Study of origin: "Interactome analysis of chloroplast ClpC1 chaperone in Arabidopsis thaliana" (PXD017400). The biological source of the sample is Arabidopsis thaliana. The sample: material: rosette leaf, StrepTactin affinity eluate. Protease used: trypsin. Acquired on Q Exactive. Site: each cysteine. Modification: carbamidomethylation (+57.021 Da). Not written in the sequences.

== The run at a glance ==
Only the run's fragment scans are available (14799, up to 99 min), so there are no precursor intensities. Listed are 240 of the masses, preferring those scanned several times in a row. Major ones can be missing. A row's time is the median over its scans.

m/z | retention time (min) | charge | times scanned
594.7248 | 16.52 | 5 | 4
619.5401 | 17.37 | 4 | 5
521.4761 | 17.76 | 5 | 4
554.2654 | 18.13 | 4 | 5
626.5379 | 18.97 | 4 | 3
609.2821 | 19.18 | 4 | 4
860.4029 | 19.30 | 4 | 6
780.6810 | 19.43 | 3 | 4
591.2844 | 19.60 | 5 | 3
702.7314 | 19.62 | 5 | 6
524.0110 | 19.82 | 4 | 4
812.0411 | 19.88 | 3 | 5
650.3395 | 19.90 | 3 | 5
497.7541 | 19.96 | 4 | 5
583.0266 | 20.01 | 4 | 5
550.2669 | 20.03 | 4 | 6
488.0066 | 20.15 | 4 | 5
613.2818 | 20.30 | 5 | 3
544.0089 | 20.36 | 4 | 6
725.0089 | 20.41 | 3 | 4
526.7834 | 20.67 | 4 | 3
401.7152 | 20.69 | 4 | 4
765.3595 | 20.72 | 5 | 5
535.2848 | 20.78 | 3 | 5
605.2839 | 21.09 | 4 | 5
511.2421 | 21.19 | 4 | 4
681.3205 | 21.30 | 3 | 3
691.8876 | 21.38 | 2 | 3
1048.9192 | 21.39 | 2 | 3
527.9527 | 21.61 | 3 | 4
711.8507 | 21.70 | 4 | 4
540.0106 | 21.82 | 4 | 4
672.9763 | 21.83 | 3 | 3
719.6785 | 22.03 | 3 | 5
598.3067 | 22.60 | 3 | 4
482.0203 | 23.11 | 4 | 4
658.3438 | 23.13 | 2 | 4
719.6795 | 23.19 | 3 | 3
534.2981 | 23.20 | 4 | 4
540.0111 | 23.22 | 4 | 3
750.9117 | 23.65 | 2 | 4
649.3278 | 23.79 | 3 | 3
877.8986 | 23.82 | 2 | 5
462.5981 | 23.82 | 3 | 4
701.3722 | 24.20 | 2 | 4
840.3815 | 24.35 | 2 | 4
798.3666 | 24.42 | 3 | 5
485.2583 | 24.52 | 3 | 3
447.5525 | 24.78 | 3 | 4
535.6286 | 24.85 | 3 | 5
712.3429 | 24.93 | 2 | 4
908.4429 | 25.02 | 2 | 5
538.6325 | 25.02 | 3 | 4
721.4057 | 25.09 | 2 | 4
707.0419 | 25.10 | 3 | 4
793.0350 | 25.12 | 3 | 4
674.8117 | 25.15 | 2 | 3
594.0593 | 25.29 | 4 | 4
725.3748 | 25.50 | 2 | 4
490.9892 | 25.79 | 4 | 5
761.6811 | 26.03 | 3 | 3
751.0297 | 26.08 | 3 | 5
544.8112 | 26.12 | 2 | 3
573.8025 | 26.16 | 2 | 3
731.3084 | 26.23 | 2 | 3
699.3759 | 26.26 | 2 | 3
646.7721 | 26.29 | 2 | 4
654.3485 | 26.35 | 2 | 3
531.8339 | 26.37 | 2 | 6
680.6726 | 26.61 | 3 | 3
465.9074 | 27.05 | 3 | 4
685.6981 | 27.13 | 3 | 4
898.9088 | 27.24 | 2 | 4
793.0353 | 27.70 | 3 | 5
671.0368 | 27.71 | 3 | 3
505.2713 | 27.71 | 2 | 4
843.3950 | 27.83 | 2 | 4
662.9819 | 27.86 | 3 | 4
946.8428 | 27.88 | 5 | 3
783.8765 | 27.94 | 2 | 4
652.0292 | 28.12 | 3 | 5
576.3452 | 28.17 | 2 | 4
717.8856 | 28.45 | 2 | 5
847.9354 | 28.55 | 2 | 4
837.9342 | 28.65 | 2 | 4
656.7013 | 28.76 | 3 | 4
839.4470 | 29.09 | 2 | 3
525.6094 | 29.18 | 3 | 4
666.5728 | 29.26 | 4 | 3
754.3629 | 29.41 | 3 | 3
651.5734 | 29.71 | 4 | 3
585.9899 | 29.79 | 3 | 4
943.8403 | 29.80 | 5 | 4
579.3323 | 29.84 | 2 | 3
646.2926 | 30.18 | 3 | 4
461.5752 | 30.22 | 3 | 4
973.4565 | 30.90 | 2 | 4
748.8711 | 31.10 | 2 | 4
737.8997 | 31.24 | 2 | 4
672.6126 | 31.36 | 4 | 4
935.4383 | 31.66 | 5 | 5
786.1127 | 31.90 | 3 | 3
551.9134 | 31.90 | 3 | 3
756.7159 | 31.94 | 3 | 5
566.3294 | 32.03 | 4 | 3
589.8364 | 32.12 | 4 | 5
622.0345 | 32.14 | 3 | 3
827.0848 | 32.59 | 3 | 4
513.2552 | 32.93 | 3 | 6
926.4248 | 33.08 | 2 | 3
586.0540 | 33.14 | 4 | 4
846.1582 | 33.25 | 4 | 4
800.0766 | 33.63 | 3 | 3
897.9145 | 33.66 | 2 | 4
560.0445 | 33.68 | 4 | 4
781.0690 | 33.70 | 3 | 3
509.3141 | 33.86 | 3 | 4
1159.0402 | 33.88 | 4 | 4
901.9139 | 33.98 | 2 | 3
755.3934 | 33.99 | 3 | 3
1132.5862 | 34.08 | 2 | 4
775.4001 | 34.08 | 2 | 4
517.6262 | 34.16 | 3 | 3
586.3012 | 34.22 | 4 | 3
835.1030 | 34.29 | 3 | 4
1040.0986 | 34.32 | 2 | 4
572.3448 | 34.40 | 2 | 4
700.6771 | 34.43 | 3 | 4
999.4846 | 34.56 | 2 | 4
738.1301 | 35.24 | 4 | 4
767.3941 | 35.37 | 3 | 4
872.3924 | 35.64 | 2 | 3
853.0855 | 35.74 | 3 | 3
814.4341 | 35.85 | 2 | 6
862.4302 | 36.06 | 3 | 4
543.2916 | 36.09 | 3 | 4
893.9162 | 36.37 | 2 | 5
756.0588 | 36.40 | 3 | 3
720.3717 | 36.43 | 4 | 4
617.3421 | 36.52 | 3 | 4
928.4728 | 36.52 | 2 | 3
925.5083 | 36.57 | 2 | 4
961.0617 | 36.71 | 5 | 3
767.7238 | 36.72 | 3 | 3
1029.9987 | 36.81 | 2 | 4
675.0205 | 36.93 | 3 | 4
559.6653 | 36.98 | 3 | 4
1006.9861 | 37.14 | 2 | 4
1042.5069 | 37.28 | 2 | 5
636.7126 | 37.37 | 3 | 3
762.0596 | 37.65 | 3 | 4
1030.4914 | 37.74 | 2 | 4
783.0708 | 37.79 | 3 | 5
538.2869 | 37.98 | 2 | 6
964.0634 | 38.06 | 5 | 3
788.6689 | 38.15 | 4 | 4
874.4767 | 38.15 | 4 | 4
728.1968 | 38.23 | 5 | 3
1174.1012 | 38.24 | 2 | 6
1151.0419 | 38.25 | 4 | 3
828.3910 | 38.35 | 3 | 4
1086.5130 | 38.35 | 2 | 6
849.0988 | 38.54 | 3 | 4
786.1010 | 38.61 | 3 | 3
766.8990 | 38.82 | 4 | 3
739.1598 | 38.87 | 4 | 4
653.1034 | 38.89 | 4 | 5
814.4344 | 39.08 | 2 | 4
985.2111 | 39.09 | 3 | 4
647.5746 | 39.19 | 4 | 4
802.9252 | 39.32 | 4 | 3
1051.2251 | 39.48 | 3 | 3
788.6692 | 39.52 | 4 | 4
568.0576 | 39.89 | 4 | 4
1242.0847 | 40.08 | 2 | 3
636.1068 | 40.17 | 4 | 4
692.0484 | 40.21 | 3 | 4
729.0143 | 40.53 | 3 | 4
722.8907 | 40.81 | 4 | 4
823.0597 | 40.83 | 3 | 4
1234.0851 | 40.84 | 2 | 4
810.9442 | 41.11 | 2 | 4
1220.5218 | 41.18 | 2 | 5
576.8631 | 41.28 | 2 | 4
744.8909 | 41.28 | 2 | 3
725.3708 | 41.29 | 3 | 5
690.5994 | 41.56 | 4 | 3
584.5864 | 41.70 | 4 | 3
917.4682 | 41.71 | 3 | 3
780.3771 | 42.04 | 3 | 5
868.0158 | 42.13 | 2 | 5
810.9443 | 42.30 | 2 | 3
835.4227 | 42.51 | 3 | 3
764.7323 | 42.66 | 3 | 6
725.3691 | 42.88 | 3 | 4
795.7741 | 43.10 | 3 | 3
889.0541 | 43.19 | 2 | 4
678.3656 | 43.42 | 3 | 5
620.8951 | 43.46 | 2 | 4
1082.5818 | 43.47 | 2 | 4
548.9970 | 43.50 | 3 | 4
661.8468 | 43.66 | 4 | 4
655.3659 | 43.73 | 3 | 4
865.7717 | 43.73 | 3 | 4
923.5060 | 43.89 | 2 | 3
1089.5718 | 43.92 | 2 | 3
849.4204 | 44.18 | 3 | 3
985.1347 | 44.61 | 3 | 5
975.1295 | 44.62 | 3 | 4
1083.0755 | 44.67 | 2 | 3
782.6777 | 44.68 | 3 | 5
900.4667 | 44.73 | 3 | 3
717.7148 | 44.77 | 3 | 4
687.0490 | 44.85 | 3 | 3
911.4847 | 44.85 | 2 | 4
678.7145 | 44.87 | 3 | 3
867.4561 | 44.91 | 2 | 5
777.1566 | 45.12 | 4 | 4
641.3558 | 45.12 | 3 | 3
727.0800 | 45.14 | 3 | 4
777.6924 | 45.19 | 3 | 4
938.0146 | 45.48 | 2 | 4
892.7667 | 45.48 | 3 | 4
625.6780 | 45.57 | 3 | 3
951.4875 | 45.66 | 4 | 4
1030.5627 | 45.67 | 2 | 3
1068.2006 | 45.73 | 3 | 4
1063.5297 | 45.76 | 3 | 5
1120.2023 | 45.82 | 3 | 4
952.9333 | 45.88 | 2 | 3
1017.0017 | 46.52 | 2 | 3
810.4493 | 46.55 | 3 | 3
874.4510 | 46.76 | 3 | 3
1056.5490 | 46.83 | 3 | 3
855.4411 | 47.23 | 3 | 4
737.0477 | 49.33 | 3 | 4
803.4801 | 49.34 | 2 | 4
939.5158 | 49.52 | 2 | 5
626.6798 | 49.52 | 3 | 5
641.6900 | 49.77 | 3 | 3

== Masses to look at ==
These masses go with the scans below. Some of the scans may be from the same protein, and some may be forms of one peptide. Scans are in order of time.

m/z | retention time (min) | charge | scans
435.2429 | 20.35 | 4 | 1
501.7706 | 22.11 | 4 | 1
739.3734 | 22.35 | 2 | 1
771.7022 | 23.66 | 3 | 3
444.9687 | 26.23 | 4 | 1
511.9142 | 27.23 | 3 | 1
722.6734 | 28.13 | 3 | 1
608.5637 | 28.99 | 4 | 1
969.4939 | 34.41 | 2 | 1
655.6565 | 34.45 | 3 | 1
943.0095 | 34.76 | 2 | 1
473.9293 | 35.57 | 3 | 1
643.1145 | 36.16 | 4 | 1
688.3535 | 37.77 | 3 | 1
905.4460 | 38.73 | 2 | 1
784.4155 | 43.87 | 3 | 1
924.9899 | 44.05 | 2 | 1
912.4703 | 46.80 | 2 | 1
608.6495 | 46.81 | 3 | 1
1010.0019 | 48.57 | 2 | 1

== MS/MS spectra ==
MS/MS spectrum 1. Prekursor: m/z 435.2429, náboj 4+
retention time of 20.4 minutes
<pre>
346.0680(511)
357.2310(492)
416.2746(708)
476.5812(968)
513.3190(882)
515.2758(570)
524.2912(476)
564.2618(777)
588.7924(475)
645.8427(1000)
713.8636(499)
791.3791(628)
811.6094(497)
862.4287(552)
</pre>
Putative peptide: LVVHLADKAQVCTQR, 0.90
Ions assigned:
564.2618	y4
791.3791	y6
862.4287	y7
588.7924	y10^2
713.8636	y12^2

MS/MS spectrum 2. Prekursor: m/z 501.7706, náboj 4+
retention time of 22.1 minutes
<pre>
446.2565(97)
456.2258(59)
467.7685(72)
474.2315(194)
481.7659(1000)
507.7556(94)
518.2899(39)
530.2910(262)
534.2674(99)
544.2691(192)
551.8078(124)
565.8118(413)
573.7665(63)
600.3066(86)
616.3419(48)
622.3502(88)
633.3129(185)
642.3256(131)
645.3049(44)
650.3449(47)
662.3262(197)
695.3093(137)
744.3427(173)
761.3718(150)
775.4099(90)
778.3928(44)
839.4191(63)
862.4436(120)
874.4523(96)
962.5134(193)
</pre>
Putative peptide: ALQHLRENPALQDEIEK, 0.90
Ions assigned:
518.2899	y4
633.3129	y5
761.3718	y6
874.4523	y7
962.5134	b8
481.7659	b8^2
530.2910	b9^2
565.8118	b10^2
622.3502	b11^2
744.3427	y6-NH3

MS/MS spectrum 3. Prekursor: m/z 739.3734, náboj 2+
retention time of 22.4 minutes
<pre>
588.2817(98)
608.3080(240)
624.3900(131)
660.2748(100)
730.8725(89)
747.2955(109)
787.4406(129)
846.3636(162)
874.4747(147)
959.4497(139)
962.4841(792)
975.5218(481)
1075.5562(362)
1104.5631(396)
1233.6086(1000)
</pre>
Putative peptide: MIEETSYHVLQK, 0.99
Ions assigned:
787.4406	y6
874.4747	y7
975.5218	y8
1104.5631	y9
1233.6086	y10
608.3080	y10-H2O^2

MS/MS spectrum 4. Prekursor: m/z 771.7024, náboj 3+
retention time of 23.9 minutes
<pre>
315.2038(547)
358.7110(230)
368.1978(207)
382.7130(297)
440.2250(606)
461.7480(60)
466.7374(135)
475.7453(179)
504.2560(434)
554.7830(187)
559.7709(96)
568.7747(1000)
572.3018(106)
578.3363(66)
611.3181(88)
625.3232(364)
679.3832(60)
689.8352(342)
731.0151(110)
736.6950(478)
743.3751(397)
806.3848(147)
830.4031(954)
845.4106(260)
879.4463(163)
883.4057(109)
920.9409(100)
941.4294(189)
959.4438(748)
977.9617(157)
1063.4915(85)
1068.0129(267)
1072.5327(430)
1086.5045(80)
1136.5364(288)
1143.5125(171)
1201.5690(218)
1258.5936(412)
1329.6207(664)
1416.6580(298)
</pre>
Putative peptide: not identified

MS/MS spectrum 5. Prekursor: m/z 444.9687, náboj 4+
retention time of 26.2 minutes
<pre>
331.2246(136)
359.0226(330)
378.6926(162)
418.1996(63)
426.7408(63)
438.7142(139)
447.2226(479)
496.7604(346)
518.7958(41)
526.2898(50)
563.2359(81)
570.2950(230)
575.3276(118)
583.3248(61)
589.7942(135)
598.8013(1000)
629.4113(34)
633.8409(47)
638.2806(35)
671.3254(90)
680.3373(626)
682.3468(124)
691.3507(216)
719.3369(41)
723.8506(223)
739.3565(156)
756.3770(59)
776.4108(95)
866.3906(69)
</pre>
Putative peptide: DKSSYGFVHYFDRR, 0.99
Ions assigned:
331.2246	y2
756.3770	y5
378.6926	y5^2
447.2226	y6^2
496.7604	y7^2
570.2950	y8^2
598.8013	y9^2
680.3373	y10^2
723.8506	y11^2
418.1996	b4
638.2806	b6
739.3565	y5-NH3
438.7142	y6-NH3^2
589.7942	y9-H2O^2
671.3254	y10-H2O^2
563.2359	b5-H2O
866.3906	b8-H2O

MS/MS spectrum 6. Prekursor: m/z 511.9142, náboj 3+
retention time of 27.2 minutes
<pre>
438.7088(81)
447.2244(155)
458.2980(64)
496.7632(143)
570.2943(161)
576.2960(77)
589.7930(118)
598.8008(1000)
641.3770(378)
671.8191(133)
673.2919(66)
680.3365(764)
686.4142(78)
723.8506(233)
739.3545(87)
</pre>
Compared with scan 5, this peptide measures about 243.12 Da lighter. The peaks in common include scan 5's y6^2, y7^2, y8^2, y9^2, y10^2 and y11^2.
Putative peptide: SSYGFVHYFDRR, 0.99
Ions assigned:
447.2244	y6^2
496.7632	y7^2
570.2943	y8^2
598.8008	y9^2
680.3365	y10^2
723.8506	y11^2
576.2960	y4-NH3
739.3545	y5-NH3
438.7088	y6-NH3^2
589.7930	y9-H2O^2
671.8191	y10-NH3^2

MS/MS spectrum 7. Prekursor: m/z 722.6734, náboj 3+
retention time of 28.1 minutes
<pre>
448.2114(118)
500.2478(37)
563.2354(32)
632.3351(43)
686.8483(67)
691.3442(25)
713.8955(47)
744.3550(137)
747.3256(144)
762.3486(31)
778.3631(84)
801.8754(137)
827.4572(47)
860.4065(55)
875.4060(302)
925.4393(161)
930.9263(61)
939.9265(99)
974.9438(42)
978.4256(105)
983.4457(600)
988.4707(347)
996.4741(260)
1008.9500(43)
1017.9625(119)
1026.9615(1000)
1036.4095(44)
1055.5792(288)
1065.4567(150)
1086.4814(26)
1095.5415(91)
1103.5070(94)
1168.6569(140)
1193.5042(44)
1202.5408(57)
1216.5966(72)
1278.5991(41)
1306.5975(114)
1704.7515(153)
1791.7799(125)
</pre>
Putative peptide: ISSEFDDRIN[+0.9840]GALSPDADSR, 0.99
Ions assigned:
448.2114	y4
563.2354	y5
747.3256	y7
860.4065	y8
988.4707	y10
1103.5070	y11
1216.5966	y12
686.8483	y13^2
744.3550	y14^2
801.8754	y15^2
875.4060	y16^2
939.9265	y17^2
983.4457	y18^2
1026.9615	y19^2
1306.5975	b12
1086.4814	y11-NH3
930.9263	y17-H2O^2
974.9438	y18-NH3^2
1017.9625	y19-H2O^2
1278.5991	a12
500.2478	int. DDRI

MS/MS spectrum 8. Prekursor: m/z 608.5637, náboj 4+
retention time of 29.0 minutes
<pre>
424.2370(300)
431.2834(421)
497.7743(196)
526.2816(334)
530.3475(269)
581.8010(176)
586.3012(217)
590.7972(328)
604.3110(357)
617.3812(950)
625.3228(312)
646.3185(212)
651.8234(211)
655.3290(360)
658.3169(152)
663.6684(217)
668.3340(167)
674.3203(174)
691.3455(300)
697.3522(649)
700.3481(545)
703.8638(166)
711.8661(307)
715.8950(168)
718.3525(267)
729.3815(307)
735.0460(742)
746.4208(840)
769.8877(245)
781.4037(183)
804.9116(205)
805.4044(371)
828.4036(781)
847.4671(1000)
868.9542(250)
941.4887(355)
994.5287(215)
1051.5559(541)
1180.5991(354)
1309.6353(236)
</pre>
Putative peptide: EVITDHKWLEEGFTESVQKR, 0.99
Ions assigned:
530.3475	y4
617.3812	y5
746.4208	y6
847.4671	y7
424.2370	y7^2
994.5287	y8
497.7743	y8^2
1051.5559	y9
526.2816	y9^2
1180.5991	y10
590.7972	y10^2
1309.6353	y11
655.3290	y11^2
711.8661	y12^2
804.9116	y13^2
868.9542	y14^2
625.3228	y15^3
663.6684	y16^3
697.3522	y17^3
735.0460	y18^3
729.3815	y6-NH3
581.8010	y10-H2O^2
646.3185	y11-H2O^2
604.3110	prec-NH3^4
Another precursor seems to contribute: GSELQNYFTR (2+, m/z 607.80): y4 586.3012, y5 700.3481, y6 828.4036, y7 941.4887

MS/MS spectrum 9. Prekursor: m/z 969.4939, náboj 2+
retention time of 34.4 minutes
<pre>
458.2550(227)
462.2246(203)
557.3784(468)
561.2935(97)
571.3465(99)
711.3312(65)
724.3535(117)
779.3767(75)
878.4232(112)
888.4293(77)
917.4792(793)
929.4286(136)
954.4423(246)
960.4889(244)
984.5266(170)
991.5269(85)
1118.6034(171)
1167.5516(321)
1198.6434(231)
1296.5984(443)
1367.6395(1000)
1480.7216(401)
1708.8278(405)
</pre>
Putative peptide: KTLDIAENVTEYVDEAK, 0.99
Ions assigned:
462.2246	y4
561.2935	y5
724.3535	y6
954.4423	y8
1167.5516	y10
1296.5984	y11
1367.6395	y12
1480.7216	y13
1708.8278	y15
458.2550	b4
571.3465	b5
984.5266	b9
960.4889	prec-H2O^2

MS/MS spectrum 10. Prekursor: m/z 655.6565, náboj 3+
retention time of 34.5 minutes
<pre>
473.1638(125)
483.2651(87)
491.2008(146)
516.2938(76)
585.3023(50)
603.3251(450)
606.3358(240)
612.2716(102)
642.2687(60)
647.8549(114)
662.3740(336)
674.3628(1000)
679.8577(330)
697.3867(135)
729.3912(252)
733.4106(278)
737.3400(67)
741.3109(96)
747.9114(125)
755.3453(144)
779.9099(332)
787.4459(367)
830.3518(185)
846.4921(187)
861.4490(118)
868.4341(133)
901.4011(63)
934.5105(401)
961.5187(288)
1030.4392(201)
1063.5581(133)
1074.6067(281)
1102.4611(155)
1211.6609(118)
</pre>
Putative peptide: EAVDDTAGAAEFIASNNLR via the M+1 peak, 0.90
Ions assigned:
516.2938	y4
603.3251	y5
674.3628	y6
787.4459	y7
934.5105	y8
1063.5581	y9
830.3518	b9
901.4011	b10
1030.4392	b11
741.3109	b8-H2O

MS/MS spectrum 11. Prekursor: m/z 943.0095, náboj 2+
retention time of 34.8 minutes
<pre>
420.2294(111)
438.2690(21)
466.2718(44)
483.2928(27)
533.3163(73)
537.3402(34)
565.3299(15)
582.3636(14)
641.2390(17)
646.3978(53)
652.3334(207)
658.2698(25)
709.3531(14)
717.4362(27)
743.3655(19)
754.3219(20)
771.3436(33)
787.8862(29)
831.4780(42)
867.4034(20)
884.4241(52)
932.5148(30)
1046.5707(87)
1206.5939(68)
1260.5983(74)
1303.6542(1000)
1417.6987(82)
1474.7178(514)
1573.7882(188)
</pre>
Putative peptide: VLVVGNPCNTNALICLK, 0.99
Ions assigned:
420.2294	y3
533.3163	y4
646.3978	y5
717.4362	y6
831.4780	y7
1046.5707	y9
1206.5939	y10
1303.6542	y11
652.3334	y11^2
1417.6987	y12
709.3531	y12^2
1474.7178	y13
1573.7882	y14
582.3636	b6

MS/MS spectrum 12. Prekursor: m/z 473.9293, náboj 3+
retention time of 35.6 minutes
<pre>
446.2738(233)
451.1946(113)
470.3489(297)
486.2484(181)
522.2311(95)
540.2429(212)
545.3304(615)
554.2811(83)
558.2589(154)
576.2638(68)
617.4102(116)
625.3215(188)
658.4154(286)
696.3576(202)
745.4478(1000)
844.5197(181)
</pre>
Putative peptide: SSAASTAVSIVDAIK, 0.90
Ions assigned:
545.3304	y5
658.4154	y6
745.4478	y7
844.5197	y8
576.2638	b7
558.2589	b7-H2O

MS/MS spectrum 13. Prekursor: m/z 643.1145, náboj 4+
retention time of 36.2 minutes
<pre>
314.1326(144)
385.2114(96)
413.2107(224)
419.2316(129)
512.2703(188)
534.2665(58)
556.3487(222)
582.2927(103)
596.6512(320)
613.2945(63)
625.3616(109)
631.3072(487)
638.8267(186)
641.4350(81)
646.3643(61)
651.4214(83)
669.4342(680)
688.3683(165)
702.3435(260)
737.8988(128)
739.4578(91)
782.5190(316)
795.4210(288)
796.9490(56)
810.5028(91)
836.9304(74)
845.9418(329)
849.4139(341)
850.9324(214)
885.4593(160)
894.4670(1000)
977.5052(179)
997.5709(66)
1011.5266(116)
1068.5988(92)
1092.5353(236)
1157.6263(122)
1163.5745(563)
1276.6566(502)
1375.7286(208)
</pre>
Putative peptide: AKGVSLLLPTDVVIADKFAPDANSK, 0.99
Ions assigned:
419.2316	y4
631.3072	y6
702.3435	y7
849.4139	y8
977.5052	y9
1092.5353	y10
1163.5745	y11
582.2927	y11^2
1276.6566	y12
638.8267	y12^2
1375.7286	y13
688.3683	y13^2
737.8988	y14^2
795.4210	y15^2
845.9418	y16^2
894.4670	y17^2
596.6512	y17^3
556.3487	b6
669.4342	b7
782.5190	b8
739.4578	b15^2
613.2945	y6-H2O
836.9304	y16-H2O^2
885.4593	y17-H2O^2
651.4214	b7-H2O
641.4350	a7
512.2703	int. PTDVV
625.3616	int. PTDVVI

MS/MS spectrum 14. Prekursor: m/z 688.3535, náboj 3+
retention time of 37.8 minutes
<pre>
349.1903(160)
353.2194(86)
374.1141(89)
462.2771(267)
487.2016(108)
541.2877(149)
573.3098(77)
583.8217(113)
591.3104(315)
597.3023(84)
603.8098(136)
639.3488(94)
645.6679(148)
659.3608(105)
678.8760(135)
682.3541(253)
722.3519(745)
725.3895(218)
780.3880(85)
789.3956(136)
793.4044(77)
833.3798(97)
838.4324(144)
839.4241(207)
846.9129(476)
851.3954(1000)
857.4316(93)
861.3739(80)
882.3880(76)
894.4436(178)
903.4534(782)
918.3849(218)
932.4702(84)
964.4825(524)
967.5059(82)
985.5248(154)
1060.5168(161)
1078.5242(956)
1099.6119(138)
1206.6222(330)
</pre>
Putative peptide: EKLDEELKNIEMEISSR, 0.99
Ions assigned:
591.3104	y5
722.3519	y6
851.3954	y7
964.4825	y8
1078.5242	y9
1206.6222	y10
603.8098	y10^2
789.3956	y13^2
846.9129	y14^2
903.4534	y15^2
967.5059	y16^2
857.4316	b7
985.5248	b8
833.3798	y7-H2O
1060.5168	y9-H2O
780.3880	y13-H2O^2
894.4436	y15-H2O^2
353.2194	b3-H2O
839.4241	b7-H2O
541.2877	b9-H2O^2
682.3541	prec-H2O^3
487.2016	int. LDEE

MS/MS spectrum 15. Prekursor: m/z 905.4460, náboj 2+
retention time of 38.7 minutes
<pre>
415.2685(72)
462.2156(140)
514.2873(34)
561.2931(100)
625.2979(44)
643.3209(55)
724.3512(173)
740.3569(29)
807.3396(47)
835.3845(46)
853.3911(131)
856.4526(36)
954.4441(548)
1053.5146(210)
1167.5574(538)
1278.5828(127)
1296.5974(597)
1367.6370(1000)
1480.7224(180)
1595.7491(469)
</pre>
Compared with scan 9, the neutral mass is about 128.10 Da lighter. Recurring here: that scan's y4, y5, y6, y8, y10, y11, y12 and y13.
Putative peptide: TLDIAENVTEYVDEAK, 0.99
Ions assigned:
462.2156	y4
561.2931	y5
724.3512	y6
853.3911	y7
954.4441	y8
1053.5146	y9
1167.5574	y10
1296.5974	y11
1367.6370	y12
1480.7224	y13
1595.7491	y14
514.2873	b5
856.4526	b8
835.3845	y7-H2O
1278.5828	y11-H2O
740.3569	b7-NH3

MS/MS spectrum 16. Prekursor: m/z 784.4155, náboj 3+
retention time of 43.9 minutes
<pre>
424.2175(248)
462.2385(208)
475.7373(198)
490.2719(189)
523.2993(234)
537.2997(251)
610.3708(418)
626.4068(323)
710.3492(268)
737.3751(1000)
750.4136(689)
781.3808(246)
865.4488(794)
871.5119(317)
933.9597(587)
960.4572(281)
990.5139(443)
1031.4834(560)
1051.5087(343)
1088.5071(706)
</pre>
Putative peptide: IFYVLNQPPEVWDGGVGFVSK, 0.90
Ions assigned:
537.2997	y5
865.4488	y9
1051.5087	y10
737.3751	y14^2
424.2175	b3
523.2993	b4
750.4136	b6

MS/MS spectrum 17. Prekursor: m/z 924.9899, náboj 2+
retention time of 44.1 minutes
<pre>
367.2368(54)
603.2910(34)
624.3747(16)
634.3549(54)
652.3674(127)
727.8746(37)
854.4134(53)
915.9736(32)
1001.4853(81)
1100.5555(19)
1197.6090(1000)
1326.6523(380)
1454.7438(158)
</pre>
Putative peptide: HNNVSGARTLFEKFTK, 0.60
Ions assigned:
652.3674	y5
1197.6090	b11
1326.6523	b12
1454.7438	b13
727.8746	b13^2
634.3549	y5-H2O
915.9736	prec-H2O^2

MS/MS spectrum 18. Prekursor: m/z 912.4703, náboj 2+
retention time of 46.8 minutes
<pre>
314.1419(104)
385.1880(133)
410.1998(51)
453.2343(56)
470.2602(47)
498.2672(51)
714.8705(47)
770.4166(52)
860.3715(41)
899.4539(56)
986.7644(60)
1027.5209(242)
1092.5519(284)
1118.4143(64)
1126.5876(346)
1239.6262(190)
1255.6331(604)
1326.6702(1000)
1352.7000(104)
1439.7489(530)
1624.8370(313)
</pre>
Putative peptide: AQNALAEVQEFTSFLR, 0.99
Ions assigned:
770.4166	y6
899.4539	y7
1027.5209	y8
1126.5876	y9
1255.6331	y10
1326.6702	y11
1439.7489	y12
1624.8370	y14
314.1419	b3
385.1880	b4
498.2672	b5

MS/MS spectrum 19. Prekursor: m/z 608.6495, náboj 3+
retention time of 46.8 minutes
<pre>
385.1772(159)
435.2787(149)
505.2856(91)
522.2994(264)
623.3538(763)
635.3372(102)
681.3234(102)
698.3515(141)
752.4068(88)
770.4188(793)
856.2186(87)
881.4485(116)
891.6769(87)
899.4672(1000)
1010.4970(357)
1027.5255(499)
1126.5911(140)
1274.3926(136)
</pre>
The same neutral mass as scan 18, in a different charge state and at about the same time. Shared peaks include scan 18's y6, y7, y8 and y9.
Putative peptide: AQNALAEVQEFTSFLR, 0.99
Ions assigned:
435.2787	y3
522.2994	y4
623.3538	y5
770.4188	y6
899.4672	y7
1027.5255	y8
1126.5911	y9
385.1772	b4
698.3515	b7
505.2856	y4-NH3
752.4068	y6-H2O
881.4485	y7-H2O
1010.4970	y8-NH3
681.3234	b7-NH3

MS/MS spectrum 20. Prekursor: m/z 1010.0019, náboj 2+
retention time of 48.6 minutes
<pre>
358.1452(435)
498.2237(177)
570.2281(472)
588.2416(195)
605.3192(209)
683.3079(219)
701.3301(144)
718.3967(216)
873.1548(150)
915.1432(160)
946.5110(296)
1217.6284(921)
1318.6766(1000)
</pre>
Putative peptide: [-17.0265]-QVM[+15.9949]ETLTGDVVELTEDIK, 0.90
Ions assigned:
605.3192	y5
718.3967	y6
946.5110	y8
1217.6284	y11
1318.6766	y12
358.1452	b3
588.2416	b5
701.3301	b6
570.2281	b5-H2O
683.3079	b6-H2O

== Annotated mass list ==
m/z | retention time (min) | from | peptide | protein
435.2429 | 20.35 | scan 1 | LVVHLADKAQVCTQR | PAF1 (or a close relative)
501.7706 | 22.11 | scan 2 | ALQHLRENPALQDEIEK | RECA
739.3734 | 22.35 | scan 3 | MIEETSYHVLQK | At3g28290
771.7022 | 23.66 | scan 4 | unknown | -
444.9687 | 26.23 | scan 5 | DKSSYGFVHYFDRR | UBP1C (or a close relative)
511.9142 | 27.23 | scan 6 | SSYGFVHYFDRR | UBP1C (or a close relative)
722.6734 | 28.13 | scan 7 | ISSEFDDRIN[+0.9840]GALSPDADSR | RECA
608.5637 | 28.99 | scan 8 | EVITDHKWLEEGFTESVQKR | At5g58330
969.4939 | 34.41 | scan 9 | KTLDIAENVTEYVDEAK | At3g28290
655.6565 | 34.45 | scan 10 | EAVDDTAGAAEFIASNNLR via the M+1 peak | ADT6
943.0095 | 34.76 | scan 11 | VLVVGNPCNTNALICLK | At5g58330
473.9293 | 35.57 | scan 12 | SSAASTAVSIVDAIK | At5g58330
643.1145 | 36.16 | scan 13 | AKGVSLLLPTDVVIADKFAPDANSK | PGK3
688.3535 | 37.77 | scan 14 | EKLDEELKNIEMEISSR | At3g28290
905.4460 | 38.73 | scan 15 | TLDIAENVTEYVDEAK | At3g28290
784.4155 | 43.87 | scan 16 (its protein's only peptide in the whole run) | IFYVLNQPPEVWDGGVGFVSK | CBR1 (rests on one peptide)
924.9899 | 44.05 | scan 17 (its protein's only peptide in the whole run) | HNNVSGARTLFEKFTK (uncertain) | PGR3, if the peptide is right (rests on one peptide)
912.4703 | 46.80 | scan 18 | AQNALAEVQEFTSFLR | ADT6
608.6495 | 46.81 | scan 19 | AQNALAEVQEFTSFLR | ADT6
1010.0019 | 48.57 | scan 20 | [-17.0265]-QVM[+15.9949]ETLTGDVVELTEDIK | At3g28290

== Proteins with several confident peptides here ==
- Scans 2 and 7: 2 peptides of DNA repair protein recA homolog 1, chloroplastic (RECA, Q39199). These scans cover residues 60-79 and 383-399 of its 439 residues.
- Scans 3, 9, 14, 15 and 20: 5 peptides of UPF0496 protein At3g28290 (At3g28290, P0DI78). These scans cover residues 107-123, 196-212, 339-356 and 368-379 of its 385 residues.
- Scans 5 and 6: 2 peptides of Oligouridylate-binding protein 1C (UBP1C, Q9LJH8). These scans cover residues 94-107 of its 427 residues. Each could also come from a close relative.
- Scans 8, 11 and 12: 3 peptides of Malate dehydrogenase [NADP], chloroplastic (At5g58330, Q8H1E2). These scans cover residues 221-237, 302-321 and 332-346 of its 443 residues.
- Scans 10, 18 and 19: 2 peptides of Arogenate dehydratase/prephenate dehydratase 6, chloroplastic (ADT6, Q9SGD6). These scans cover residues 238-256 and 378-393 of its 413 residues.